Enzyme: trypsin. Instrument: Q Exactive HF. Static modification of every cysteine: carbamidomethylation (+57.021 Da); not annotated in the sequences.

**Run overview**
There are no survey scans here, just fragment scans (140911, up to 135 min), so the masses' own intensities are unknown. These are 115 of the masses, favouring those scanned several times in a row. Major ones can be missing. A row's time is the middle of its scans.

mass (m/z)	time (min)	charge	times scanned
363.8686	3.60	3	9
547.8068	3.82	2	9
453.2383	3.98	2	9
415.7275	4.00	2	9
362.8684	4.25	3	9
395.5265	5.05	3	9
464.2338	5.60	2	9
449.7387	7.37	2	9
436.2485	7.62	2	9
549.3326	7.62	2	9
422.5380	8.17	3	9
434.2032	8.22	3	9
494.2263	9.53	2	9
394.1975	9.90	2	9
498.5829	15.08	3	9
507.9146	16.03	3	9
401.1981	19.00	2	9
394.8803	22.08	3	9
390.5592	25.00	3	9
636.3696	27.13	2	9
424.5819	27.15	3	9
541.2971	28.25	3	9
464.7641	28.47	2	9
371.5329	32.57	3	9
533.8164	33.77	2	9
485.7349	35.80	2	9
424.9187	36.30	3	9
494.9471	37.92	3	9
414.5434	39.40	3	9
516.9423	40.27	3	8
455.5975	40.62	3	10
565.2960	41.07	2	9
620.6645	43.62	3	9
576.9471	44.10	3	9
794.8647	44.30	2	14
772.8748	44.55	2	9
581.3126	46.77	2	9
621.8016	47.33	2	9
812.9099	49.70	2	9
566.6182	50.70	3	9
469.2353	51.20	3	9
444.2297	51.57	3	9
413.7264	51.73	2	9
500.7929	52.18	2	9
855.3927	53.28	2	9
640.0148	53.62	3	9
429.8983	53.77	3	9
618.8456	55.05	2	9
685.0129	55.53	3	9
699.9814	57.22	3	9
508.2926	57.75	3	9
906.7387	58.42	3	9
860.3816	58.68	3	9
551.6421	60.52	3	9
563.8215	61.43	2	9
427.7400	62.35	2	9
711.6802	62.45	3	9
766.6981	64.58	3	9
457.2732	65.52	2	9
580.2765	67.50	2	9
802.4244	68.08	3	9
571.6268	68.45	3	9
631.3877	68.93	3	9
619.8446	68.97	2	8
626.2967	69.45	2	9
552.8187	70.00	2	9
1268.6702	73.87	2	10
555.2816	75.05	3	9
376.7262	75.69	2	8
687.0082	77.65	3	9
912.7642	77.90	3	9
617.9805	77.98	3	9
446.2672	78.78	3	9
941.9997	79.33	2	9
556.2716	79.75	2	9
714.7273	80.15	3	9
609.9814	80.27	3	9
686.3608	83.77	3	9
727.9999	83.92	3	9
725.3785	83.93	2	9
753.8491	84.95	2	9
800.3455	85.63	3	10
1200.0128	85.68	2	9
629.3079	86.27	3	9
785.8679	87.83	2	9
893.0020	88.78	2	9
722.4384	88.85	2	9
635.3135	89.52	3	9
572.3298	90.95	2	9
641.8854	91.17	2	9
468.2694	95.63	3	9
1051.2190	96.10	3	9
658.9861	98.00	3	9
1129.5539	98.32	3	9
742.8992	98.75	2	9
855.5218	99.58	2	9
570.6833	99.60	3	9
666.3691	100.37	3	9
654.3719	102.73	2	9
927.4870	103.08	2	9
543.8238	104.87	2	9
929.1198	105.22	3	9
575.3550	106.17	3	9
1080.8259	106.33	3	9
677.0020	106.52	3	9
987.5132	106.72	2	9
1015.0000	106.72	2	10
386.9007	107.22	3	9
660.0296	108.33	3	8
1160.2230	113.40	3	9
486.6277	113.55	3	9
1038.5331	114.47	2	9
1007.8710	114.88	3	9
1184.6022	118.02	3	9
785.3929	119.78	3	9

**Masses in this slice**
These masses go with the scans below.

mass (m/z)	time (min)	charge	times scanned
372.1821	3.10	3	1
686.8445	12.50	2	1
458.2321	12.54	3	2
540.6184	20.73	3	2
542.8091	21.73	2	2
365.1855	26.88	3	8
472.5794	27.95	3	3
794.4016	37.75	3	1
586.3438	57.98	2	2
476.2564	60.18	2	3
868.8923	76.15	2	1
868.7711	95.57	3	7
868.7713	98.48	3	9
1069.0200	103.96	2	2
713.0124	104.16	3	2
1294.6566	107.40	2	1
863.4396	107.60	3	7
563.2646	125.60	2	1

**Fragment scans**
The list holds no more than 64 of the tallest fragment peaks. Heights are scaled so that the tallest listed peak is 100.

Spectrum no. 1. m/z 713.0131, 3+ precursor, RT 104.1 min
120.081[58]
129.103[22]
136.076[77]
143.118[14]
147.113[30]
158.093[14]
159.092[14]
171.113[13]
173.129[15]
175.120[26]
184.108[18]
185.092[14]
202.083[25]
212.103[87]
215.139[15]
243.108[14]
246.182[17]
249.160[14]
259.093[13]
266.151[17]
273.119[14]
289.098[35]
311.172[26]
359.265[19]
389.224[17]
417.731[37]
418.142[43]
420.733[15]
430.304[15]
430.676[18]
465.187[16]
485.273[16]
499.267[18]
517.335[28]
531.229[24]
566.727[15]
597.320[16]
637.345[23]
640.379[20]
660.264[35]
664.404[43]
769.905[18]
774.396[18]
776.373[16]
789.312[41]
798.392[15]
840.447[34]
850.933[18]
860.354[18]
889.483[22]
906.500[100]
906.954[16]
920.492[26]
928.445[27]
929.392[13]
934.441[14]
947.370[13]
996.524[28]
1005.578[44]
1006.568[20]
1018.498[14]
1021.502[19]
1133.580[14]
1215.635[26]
Matched peaks: nothing assigned
What it could be: unassigned

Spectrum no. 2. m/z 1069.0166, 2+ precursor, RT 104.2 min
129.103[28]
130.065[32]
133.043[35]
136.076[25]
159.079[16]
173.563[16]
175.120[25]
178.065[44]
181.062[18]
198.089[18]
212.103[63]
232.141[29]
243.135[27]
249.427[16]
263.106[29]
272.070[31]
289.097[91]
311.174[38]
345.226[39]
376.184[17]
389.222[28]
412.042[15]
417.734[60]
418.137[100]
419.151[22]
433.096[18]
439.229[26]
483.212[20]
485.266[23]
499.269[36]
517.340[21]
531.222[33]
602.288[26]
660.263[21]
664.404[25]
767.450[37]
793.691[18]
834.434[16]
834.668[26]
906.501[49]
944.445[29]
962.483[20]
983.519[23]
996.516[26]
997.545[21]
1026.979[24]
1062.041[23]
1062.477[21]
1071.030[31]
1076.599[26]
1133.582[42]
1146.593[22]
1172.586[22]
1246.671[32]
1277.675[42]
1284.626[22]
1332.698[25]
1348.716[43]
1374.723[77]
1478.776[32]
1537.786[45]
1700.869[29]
Matched peaks: nothing assigned
What it could be: not identified

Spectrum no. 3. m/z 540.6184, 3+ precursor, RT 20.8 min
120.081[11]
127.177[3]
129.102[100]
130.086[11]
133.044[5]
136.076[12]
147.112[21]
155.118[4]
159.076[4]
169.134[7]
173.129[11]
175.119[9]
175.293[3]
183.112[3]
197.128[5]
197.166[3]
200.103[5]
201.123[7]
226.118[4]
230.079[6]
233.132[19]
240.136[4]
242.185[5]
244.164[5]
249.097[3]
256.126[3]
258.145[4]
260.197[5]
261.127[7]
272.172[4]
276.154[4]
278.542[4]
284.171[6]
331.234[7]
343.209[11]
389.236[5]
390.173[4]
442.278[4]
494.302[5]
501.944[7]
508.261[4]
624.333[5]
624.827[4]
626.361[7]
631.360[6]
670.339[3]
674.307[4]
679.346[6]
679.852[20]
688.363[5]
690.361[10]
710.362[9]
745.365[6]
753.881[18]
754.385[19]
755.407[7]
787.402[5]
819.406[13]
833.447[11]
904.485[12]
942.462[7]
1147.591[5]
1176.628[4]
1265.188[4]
Matched peaks:
- y1+, 147.112
- y2+, 260.197
- y3+, 331.234
- y4+, 494.302
- y8+, 833.447
- y9+, 904.485
- y14++, 710.362
- y15++, 753.881
- b2+, 201.123
- b3+, 258.145
- b8+, 787.402
- y1-H2O+, 129.102
- y1-NH3+, 130.086
- y2-H2O+, 242.185
- y15-NH3++, 745.365
- b2-H2O+, 183.112
- b3-H2O+, 240.136
- a2+, 173.129
- immonium Y, 136.076
- y15++ 13C, 754.385
What it could be:
1. LSGTNDKAGGPQYALK | 99%

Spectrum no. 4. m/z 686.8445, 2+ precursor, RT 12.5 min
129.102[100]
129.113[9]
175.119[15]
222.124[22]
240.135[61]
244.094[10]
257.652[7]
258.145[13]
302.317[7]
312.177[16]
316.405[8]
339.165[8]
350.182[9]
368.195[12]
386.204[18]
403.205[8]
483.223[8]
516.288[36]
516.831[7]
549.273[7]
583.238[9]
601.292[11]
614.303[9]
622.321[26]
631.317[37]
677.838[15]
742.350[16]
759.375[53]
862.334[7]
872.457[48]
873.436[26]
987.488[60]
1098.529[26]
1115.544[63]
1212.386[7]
Matched peaks:
- y1+, 175.119
- y3+, 403.205
- y4+, 516.288
- y5+, 631.317
- y6+, 759.375
- y7+, 872.457
- y8+, 987.488
- y9+, 1115.544
- y10++, 622.321
- b2+, 258.145
- b3+, 386.204
- y6-NH3+, 742.350
- y9-NH3+, 1098.529
- y9-H2O++, 549.273
- b2-H2O+, 240.135
- b3-H2O+, 368.195
- b4-H2O+, 483.223
- p-H2O++, 677.838
- int(QD), 244.094
- immonium R, 129.113
What it could be:
1. EKQDLQDLNNR | 99%

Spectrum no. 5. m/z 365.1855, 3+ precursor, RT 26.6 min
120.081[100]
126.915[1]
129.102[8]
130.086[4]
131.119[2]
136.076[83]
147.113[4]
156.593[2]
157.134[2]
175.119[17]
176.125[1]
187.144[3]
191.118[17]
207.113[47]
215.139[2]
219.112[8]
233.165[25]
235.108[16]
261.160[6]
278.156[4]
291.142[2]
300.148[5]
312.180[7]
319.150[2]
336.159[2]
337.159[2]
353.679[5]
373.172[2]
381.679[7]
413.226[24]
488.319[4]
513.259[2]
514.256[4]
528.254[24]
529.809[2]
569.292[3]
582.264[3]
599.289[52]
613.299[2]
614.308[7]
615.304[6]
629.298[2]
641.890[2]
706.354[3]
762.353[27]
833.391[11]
Matched peaks:
- y1+, 175.119
- y2+, 312.180
- y2++, 156.593
- y3+, 413.226
- y4+, 528.254
- y5+, 599.289
- y5++, 300.148
- y6+, 762.353
- y6++, 381.679
- y7+, 833.391
- b2+, 261.160
- y5-NH3+, 582.264
- y5-H2O++, 291.142
- a2+, 233.165
- int(FA-CO), 191.118
- int(AY-CO), 207.113
- int(FA), 219.112
- int(AY), 235.108
- immonium F, 120.081
- immonium Y, 136.076
- y1+ 13C, 176.125
What it could be:
1. LFAYADTHR | 75%

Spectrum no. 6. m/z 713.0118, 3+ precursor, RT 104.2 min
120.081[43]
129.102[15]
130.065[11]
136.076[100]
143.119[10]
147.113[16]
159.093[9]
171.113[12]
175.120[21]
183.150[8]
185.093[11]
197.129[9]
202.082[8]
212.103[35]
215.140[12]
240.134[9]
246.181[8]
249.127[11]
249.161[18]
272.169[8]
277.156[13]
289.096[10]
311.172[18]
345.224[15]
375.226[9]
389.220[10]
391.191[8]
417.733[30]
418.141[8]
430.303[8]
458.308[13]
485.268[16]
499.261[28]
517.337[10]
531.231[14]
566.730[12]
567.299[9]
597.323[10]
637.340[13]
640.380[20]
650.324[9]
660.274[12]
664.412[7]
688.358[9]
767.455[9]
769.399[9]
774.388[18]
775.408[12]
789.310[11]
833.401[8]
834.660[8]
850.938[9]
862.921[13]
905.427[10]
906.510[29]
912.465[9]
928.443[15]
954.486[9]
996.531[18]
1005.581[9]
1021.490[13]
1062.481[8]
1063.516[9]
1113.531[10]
Matched peaks: nothing assigned
What it could be: unknown

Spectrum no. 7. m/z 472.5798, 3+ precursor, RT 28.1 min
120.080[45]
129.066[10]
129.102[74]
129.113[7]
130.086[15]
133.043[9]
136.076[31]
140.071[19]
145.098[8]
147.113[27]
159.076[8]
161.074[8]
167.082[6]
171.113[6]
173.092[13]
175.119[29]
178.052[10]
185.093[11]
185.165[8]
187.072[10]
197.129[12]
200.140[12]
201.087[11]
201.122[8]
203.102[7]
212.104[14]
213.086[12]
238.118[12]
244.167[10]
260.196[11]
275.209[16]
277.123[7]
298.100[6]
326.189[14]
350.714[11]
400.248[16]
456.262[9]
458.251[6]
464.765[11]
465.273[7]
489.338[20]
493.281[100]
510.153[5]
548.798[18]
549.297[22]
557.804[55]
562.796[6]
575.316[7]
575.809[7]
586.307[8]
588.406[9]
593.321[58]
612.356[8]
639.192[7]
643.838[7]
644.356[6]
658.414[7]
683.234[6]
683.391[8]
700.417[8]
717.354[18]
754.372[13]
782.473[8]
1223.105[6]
Matched peaks:
- y1+, 175.119
- y6+, 700.417
- y6++, 350.714
- y7++, 400.248
- y8++, 464.765
- y9++, 493.281
- y10++, 557.804
- y11++, 593.321
- y12++, 643.838
- y5-NH3+, 612.356
- y6-NH3+, 683.391
- y8-NH3++, 456.262
- y10-H2O++, 548.798
- b2-H2O+, 213.086
- a2+, 203.102
- immonium R, 129.113
- y10-H2O++ 13C, 549.297
What it could be:
1. ETAEGEVAALNRR | 99%

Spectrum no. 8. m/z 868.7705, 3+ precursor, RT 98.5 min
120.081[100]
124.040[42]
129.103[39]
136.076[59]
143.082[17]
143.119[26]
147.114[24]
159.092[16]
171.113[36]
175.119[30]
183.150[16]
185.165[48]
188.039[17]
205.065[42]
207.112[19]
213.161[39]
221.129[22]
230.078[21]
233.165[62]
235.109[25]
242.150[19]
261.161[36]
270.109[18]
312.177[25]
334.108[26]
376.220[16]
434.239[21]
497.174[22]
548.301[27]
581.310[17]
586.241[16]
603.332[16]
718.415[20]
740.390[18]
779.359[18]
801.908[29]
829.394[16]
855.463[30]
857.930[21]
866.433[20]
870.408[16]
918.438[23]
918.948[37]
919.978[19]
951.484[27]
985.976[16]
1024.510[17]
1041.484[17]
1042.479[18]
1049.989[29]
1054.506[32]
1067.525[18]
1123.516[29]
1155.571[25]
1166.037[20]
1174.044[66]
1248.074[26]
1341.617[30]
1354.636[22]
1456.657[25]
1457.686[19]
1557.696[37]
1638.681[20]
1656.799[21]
Matched peaks:
- y1+, 147.114
- y3+, 376.220
- y5+, 548.301
- y7+, 718.415
- y8+, 855.463
- y15++, 801.908
- y16++, 866.433
- y18++, 951.484
- b2+, 213.161
- y1-H2O+, 129.103
- y16-NH3++, 857.930
- a2+, 185.165
- immonium F, 120.081
What it could be:
1. VLNDNFGIEEGLM(ox)TTVHAVTATQK | 90%

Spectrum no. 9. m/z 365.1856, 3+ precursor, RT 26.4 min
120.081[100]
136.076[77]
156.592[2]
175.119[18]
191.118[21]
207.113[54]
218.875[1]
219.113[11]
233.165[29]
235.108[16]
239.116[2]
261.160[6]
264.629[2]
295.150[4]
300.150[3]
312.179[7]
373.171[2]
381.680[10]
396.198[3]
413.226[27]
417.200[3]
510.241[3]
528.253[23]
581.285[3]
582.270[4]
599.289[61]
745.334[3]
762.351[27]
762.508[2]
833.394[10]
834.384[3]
Matched peaks:
- y1+, 175.119
- y2+, 312.179
- y2++, 156.592
- y3+, 413.226
- y3++, 207.113
- y4+, 528.253
- y4++, 264.629
- y5+, 599.289
- y5++, 300.150
- y6+, 762.351
- y6++, 381.680
- y7+, 833.394
- y7++, 417.200
- b2+, 261.160
- y2-NH3+, 295.150
- y3-NH3+, 396.198
- y4-H2O+, 510.241
- y5-H2O+, 581.285
- y5-NH3+, 582.270
- y6-NH3+, 745.334
- y6-NH3++, 373.171
- a2+, 233.165
- int(FA-CO), 191.118
- int(FA), 219.113
- int(AY), 235.108
- int(TH), 239.116
- immonium F, 120.081
- immonium Y, 136.076
What it could be:
1. LFAYADTHR | 75%

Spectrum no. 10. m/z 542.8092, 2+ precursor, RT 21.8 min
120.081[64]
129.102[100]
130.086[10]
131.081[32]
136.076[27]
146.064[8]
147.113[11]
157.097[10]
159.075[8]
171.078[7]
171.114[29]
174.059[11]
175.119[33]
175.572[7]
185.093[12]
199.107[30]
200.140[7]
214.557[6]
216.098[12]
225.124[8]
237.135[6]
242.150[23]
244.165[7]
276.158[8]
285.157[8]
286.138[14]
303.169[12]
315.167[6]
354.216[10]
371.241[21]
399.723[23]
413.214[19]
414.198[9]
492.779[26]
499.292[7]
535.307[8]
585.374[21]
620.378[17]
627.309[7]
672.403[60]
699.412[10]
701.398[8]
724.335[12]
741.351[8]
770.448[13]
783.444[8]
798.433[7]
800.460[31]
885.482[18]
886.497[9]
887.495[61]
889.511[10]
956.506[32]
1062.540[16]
Matched peaks:
- y1+, 175.119
- y4+, 499.292
- y6+, 699.412
- y7+, 770.448
- y8+, 885.482
- y9+, 956.506
- b2+, 200.140
- b3+, 315.167
What it could be:
1. KADASINLPR | 90%

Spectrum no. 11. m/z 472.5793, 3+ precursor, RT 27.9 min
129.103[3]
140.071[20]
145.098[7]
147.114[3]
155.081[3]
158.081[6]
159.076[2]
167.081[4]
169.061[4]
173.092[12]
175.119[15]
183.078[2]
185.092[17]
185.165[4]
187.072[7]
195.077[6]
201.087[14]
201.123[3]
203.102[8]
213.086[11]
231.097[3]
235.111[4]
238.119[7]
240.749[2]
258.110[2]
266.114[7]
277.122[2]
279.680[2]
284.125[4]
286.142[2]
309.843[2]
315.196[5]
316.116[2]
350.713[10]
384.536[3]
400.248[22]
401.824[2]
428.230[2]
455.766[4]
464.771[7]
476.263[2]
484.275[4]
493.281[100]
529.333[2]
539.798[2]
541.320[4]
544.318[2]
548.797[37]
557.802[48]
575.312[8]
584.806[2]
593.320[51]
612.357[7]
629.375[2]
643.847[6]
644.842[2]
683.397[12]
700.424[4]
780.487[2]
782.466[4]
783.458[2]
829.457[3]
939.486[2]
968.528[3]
The same precursor as scan 7 and at about the same time. Recurring here: that scan's y6+, y6++, y7++, y8++, y9++, y10++, y11++ and y12++.
Matched peaks:
- y1+, 175.119
- y4++, 279.680
- y5+, 629.375
- y5++, 315.196
- y6+, 700.424
- y6++, 350.713
- y7++, 400.248
- y8++, 464.771
- y9++, 493.281
- y10++, 557.802
- y11++, 593.320
- y12++, 643.847
- b2+, 231.097
- y3-NH3+, 428.230
- y4-NH3+, 541.320
- y5-NH3+, 612.357
- y6-NH3+, 683.397
- y7-NH3+, 782.466
- y8-H2O++, 455.766
- y9-NH3+, 968.528
- y9-H2O++, 484.275
- y10-H2O++, 548.797
- y11-NH3++, 584.806
- b2-H2O+, 213.086
- b3-H2O+, 284.125
- a2+, 203.102
- int(TA-CO), 145.098
- int(TA-H2O), 155.081
- int(EG-CO), 159.076
- int(EG-H2O), 169.061
- int(TA), 173.092
- int(AE-H2O), 183.078
- int(EG), 187.072
- int(AE), 201.087
- int(AEG), 258.110
- int(GEV), 286.142
- int(EGE), 316.116
What it could be:
1. ETAEGEVAALNRR | 99%

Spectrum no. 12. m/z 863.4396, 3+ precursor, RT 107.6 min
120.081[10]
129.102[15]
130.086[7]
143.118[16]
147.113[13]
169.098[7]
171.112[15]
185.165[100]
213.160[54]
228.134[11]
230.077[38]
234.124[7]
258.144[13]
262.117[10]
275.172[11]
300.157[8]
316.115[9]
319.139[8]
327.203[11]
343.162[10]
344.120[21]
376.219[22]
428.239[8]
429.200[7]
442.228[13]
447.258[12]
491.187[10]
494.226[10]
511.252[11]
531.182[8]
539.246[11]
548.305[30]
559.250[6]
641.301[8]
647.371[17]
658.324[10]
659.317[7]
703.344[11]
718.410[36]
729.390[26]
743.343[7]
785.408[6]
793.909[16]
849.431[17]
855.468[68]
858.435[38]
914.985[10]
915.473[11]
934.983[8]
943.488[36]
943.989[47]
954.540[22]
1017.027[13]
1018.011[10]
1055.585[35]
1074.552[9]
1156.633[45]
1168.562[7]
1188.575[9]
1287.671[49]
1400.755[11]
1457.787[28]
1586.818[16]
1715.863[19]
Relative to scan 8, the neutral mass is about 15.99 Da lighter. The peaks in common include scan 8's b2+, y1+, y3+, y5+, y7+ and y8+. Shifted by that mass, divided by the ion's charge: scan 8's y15++ to 793.909, y16++ to 858.435, y18++ to 943.488.
Matched peaks:
- y1+, 147.113
- y2+, 275.172
- y3+, 376.219
- y4+, 447.258
- y5+, 548.305
- y6+, 647.371
- y7+, 718.410
- y8+, 855.468
- y8++, 428.239
- y9+, 954.540
- y10+, 1055.585
- y11+, 1156.633
- y12+, 1287.671
- y13+, 1400.755
- y14+, 1457.787
- y14++, 729.390
- y15+, 1586.818
- y15++, 793.909
- y16+, 1715.863
- y16++, 858.435
- y17++, 914.985
- y18++, 943.488
- y19++, 1017.027
- b2+, 213.160
- b3+, 327.203
- b4+, 442.228
- b6+, 703.344
- y1-H2O+, 129.102
- y1-NH3+, 130.086
- y2-NH3+, 258.144
- y15-NH3++, 785.408
- y16-H2O++, 849.431
- y18-NH3++, 934.983
- b5-NH3+, 539.246
- b7-NH3+, 743.343
- a2+, 185.165
- int(GI-CO), 143.118
- int(GI), 171.112
- int(LN), 228.134
- int(ND), 230.077
- int(NF-CO), 234.124
- int(NF), 262.117
- int(GIE), 300.157
- int(EEG), 316.115
- int(NFG), 319.139
- int(LND), 343.162
- int(NDN), 344.120
- int(GIEE), 429.200
- int(NDNF), 491.187
- immonium F, 120.081
- y18++ 13C, 943.989
What it could be:
1. VLNDNFGIEEGLMTTVHAVTATQK | 99%

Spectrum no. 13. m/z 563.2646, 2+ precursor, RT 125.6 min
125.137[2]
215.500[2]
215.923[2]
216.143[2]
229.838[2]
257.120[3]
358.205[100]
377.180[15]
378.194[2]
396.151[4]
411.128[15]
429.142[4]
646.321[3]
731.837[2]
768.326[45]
Matched peaks: nothing assigned
What it could be: unassigned

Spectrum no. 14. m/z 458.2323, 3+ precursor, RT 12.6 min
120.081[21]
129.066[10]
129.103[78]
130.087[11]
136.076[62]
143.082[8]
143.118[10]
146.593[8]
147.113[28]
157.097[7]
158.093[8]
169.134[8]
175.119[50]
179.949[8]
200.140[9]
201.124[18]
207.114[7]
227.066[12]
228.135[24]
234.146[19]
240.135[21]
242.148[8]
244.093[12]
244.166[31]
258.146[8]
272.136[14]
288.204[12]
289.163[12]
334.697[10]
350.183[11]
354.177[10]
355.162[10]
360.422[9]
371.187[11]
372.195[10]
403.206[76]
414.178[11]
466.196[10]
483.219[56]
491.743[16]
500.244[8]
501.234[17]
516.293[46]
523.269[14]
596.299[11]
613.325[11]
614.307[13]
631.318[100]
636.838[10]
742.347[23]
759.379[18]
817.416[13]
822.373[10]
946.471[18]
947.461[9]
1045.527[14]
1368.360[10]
Same neutral mass as scan 4, at another charge and at about the same time. The peaks in common include scan 4's b2+, y1+, y3+, y4+, y5+ and y6+.
Matched peaks:
- y1+, 175.119
- y2+, 289.163
- y3+, 403.206
- y4+, 516.293
- y5+, 631.318
- y6+, 759.379
- b2+, 258.146
- b4+, 501.234
- y1-NH3+, 158.093
- y2-NH3+, 272.136
- y6-NH3+, 742.347
- y6-H2O++, 371.187
- y10-H2O++, 613.325
- b2-H2O+, 240.135
- b4-H2O+, 483.219
- b5-H2O+, 596.299
- int(LN-CO), 200.140
- int(LN), 228.135
- int(QD), 244.093
What it could be:
1. EKQDLQDLNNR | 99%

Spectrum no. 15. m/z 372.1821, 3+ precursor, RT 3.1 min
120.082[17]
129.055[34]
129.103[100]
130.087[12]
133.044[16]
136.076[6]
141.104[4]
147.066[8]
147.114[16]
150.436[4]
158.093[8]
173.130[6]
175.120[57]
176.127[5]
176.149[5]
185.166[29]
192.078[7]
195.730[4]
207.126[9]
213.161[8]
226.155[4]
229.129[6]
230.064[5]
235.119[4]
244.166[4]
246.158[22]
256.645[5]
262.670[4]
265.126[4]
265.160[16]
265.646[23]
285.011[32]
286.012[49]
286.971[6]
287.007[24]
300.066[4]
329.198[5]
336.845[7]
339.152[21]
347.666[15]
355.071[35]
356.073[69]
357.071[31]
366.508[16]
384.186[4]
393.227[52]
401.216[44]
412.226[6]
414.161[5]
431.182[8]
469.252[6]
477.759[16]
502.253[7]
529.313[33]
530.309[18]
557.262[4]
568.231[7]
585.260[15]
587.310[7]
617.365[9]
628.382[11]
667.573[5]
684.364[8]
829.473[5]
Matched peaks:
- y1+, 175.120
- y2+, 246.158
- y3+, 393.227
- y4++, 265.646
- y5+, 587.310
- y6+, 684.364
- y8++, 477.759
- b3+, 431.182
- b5+, 585.260
- y1-NH3+, 158.093
- y2-NH3+, 229.129
- y7-NH3++, 412.226
- y8-NH3++, 469.252
- b3-NH3+, 414.161
- b5-NH3+, 568.231
- a1+, 133.044
- a5+, 557.262
- p-NH3+++, 366.508
- immonium F, 120.082
What it could be:
1. CNRPGHFAR | 99%

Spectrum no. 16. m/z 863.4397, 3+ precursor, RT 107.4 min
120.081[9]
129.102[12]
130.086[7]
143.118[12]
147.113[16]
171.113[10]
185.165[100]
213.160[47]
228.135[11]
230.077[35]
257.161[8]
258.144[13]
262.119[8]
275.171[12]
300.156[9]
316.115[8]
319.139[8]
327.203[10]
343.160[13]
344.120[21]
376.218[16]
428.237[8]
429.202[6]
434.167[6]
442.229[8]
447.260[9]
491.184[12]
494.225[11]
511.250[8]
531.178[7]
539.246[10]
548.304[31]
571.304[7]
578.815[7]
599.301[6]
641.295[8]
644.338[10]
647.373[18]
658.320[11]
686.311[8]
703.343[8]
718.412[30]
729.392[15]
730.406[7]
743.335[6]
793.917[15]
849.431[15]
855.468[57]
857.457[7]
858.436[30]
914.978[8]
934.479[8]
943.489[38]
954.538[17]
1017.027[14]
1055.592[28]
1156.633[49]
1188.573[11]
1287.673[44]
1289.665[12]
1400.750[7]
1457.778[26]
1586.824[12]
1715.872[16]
Same precursor as scan 12 and at about the same time. Shared peaks include that scan's y14++, y15+, y15++, y16+, y16++, y17++, y18++ and y19++.
Matched peaks:
- y1+, 147.113
- y2+, 275.171
- y3+, 376.218
- y4+, 447.260
- y5+, 548.304
- y6+, 647.373
- y7+, 718.412
- y8+, 855.468
- y8++, 428.237
- y9+, 954.538
- y10+, 1055.592
- y11+, 1156.633
- y11++, 578.815
- y12+, 1287.673
- y12++, 644.338
- y13+, 1400.750
- y14+, 1457.778
- y14++, 729.392
- y15+, 1586.824
- y15++, 793.917
- y16+, 1715.872
- y16++, 858.436
- y17++, 914.978
- y18++, 943.489
- y19++, 1017.027
- b2+, 213.160
- b3+, 327.203
- b4+, 442.229
- b6+, 703.343
- y1-H2O+, 129.102
- y1-NH3+, 130.086
- y2-H2O+, 257.161
- y2-NH3+, 258.144
- y16-H2O++, 849.431
- y18-H2O++, 934.479
- b5-NH3+, 539.246
- b6-NH3+, 686.311
- b7-NH3+, 743.335
- a2+, 185.165
- int(GI-CO), 143.118
- int(GI), 171.113
- int(LN), 228.135
- int(ND), 230.077
- int(NF), 262.119
- int(GIE), 300.156
- int(EEG), 316.115
- int(NFG), 319.139
- int(LND), 343.160
- int(NDN), 344.120
- int(DNFG), 434.167
- immonium F, 120.081
What it could be:
1. VLNDNFGIEEGLMTTVHAVTATQK | 99%

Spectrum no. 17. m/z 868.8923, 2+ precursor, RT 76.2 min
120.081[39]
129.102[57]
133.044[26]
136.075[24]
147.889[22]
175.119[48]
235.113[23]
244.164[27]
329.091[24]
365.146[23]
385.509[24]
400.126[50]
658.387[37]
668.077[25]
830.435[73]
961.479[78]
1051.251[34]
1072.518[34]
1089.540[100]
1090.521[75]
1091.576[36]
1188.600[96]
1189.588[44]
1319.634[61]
Matched peaks:
- y1+, 175.119
- y6+, 658.387
- y8+, 830.435
- y9+, 961.479
- y10+, 1089.540
- y11+, 1188.600
- y12+, 1319.634
- y10-NH3+, 1072.518
- b3-H2O+, 329.091
- b4-H2O+, 400.126
- immonium C(cam), 133.044
What it could be:
1. EGCAMVQMGDALAVER | 90%

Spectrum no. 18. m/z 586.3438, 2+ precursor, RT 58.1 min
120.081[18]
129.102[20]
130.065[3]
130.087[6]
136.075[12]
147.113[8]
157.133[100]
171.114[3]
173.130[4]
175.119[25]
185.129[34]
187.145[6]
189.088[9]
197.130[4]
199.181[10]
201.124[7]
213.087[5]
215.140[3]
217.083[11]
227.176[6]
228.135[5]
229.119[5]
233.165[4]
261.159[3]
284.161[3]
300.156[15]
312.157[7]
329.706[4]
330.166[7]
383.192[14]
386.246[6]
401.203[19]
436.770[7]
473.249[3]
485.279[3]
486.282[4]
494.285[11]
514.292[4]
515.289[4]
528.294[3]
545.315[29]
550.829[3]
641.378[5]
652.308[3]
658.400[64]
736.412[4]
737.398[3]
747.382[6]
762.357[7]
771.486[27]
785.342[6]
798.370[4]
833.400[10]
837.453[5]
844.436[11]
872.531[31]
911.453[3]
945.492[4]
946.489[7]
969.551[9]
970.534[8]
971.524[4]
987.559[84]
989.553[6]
Matched peaks:
- y1+, 175.119
- y4+, 545.315
- y5+, 658.400
- y5++, 329.706
- y6+, 771.486
- y6++, 386.246
- y7+, 872.531
- y7++, 436.770
- y8+, 987.559
- y8++, 494.285
- y9++, 550.829
- b2+, 185.129
- b3+, 300.156
- b4+, 401.203
- b5+, 514.292
- y4-NH3+, 528.294
- y5-NH3+, 641.378
- y8-H2O+, 969.551
- y8-NH3+, 970.534
- y8-H2O++, 485.279
- b4-H2O+, 383.192
- a2+, 157.133
- int(TI-CO), 187.145
- int(DT-CO), 189.088
- int(TI-H2O), 197.130
- int(II-CO), 199.181
- int(ID-CO), 201.124
- int(TI), 215.140
- int(DT), 217.083
- int(II), 227.176
- int(IN), 228.135
- int(ID), 229.119
- int(IDT-H2O), 312.157
- int(IDT), 330.166
What it could be:
1. AIDTIINQKR | 99%

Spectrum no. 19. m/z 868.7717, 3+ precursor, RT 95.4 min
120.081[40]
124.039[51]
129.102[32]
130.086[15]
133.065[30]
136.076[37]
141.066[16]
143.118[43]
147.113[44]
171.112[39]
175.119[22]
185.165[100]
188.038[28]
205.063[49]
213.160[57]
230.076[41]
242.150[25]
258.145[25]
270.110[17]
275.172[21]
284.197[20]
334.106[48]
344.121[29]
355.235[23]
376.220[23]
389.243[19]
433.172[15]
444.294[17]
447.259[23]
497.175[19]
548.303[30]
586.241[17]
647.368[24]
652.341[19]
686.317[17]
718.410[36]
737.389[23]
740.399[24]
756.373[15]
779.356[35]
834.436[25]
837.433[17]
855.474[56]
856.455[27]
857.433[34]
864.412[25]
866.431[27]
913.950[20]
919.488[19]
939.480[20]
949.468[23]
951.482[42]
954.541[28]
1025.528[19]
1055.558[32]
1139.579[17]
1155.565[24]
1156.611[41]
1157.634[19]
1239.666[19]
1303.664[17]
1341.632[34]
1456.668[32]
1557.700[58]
The same precursor as scan 8, but 3 min earlier. The peaks in common include that scan's b2+, y1+, y3+, y5+, y7+, y8+, y16++ and y18++.
Matched peaks:
- y1+, 147.113
- y2+, 275.172
- y3+, 376.220
- y4+, 447.259
- y5+, 548.303
- y6+, 647.368
- y7+, 718.410
- y8+, 855.474
- y9+, 954.541
- y12+, 1303.664
- y12++, 652.341
- y14++, 737.389
- y16++, 866.431
- y18++, 951.482
- b2+, 213.160
- y1-H2O+, 129.102
- y1-NH3+, 130.086
- y2-NH3+, 258.145
- y12-CH4SO+, 1239.666
- y16-CH4SO++, 834.436
- y16-H2O++, 857.433
- y18-CH4SO++, 919.488
- b6-NH3+, 686.317
- a2+, 185.165
- int(NDN), 344.121
- immonium F, 120.081
What it could be:
1. VLNDNFGIEEGLM(ox)TTVHAVTATQK | 99%

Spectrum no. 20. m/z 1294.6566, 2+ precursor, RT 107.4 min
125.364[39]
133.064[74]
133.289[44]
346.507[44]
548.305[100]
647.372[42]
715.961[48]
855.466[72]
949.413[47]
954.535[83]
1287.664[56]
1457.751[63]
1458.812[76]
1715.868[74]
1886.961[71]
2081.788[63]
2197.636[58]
Same neutral mass as scan 16, at another charge and at about the same time. The peaks in common include scan 16's y5+, y6+, y8+, y9+, y12+, y14+ and y16+.
Matched peaks:
- y5+, 548.305
- y6+, 647.372
- y8+, 855.466
- y9+, 954.535
- y12+, 1287.664
- y14+, 1457.751
- y16+, 1715.868
What it could be:
1. VLNDNFGIEEGLMTTVHAVTATQK | 90%

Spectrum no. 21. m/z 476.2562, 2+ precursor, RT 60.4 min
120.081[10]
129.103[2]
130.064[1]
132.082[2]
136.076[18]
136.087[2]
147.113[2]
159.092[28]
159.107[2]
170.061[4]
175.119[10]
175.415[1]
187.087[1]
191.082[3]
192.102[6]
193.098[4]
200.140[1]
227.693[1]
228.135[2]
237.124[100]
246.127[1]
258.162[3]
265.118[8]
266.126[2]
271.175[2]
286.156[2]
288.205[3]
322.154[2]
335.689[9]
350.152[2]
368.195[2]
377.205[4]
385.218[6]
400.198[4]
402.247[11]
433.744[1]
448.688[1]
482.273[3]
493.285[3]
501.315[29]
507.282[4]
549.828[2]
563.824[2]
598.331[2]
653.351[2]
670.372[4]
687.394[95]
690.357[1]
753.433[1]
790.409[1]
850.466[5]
Matched peaks:
- y1+, 175.119
- y2+, 288.205
- y3+, 402.247
- y4+, 501.315
- y5+, 687.394
- b2+, 265.118
- y2-NH3+, 271.175
- y3-NH3+, 385.218
- y5-NH3+, 670.372
- y5-NH3++, 335.689
- a2+, 237.124
- int(NL-CO), 200.140
- int(NL), 228.135
- int(WV-CO), 258.162
- int(WV), 286.156
- int(YW-CO), 322.154
- int(YW), 350.152
- int(WVN), 400.198
- immonium Y, 136.076
- immonium W, 159.092
What it could be:
1. TYWVNLR | 99%

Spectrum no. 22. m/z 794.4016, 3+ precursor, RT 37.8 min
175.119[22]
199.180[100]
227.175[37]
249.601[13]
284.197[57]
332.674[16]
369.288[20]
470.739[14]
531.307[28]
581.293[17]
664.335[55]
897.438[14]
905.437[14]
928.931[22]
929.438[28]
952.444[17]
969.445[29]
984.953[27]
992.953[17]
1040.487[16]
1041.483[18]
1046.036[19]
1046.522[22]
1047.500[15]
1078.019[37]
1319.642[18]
Matched peaks:
- y1+, 175.119
- y6+, 664.335
- y6++, 332.674
- y9+, 969.445
- y10+, 1040.487
- y19++, 928.931
- y20++, 992.953
- y22++, 1078.019
- b2+, 227.175
- b3+, 284.197
- y14-CH4SO+, 1319.642
- a2+, 199.180
- y19++ 13C, 929.438
- y10+ 13C, 1041.483
What it could be:
1. IIGLQSGSNKGASQAGM(ox)TPYGATR | 90%

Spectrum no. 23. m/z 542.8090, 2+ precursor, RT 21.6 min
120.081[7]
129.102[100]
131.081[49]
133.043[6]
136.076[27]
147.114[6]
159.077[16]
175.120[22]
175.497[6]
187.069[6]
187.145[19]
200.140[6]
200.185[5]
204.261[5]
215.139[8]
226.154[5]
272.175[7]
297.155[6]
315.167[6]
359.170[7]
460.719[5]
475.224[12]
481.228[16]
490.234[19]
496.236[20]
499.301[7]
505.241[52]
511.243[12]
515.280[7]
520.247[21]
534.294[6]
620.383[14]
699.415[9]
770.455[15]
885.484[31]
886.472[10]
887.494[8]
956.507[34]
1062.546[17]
Same precursor as scan 10 and at about the same time. Recurring here: that scan's b2+, b3+, y1+, y4+, y6+, y7+ and y8+.
Matched peaks:
- y1+, 175.120
- y2+, 272.175
- y4+, 499.301
- y6+, 699.415
- y7+, 770.455
- y8+, 885.484
- b2+, 200.140
- b3+, 315.167
- b3-H2O+, 297.155
- p-NH3++, 534.294
What it could be:
1. KADASINLPR | 99%

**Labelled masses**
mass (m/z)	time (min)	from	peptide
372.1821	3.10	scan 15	CNRPGHFAR
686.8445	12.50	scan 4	EKQDLQDLNNR
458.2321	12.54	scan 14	EKQDLQDLNNR
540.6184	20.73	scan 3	LSGTNDKAGGPQYALK
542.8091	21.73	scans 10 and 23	KADASINLPR
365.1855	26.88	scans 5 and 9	LFAYADTHR (uncertain)
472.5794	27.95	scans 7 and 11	ETAEGEVAALNRR
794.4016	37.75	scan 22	IIGLQSGSNKGASQAGM(ox)TPYGATR
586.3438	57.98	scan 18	AIDTIINQKR
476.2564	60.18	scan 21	TYWVNLR
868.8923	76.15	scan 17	EGCAMVQMGDALAVER
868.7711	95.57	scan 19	VLNDNFGIEEGLM(ox)TTVHAVTATQK
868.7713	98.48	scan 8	VLNDNFGIEEGLM(ox)TTVHAVTATQK
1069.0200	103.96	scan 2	not assigned
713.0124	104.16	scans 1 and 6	not assigned
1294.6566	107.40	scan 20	VLNDNFGIEEGLMTTVHAVTATQK
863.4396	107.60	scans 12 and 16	VLNDNFGIEEGLMTTVHAVTATQK
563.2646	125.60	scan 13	not assigned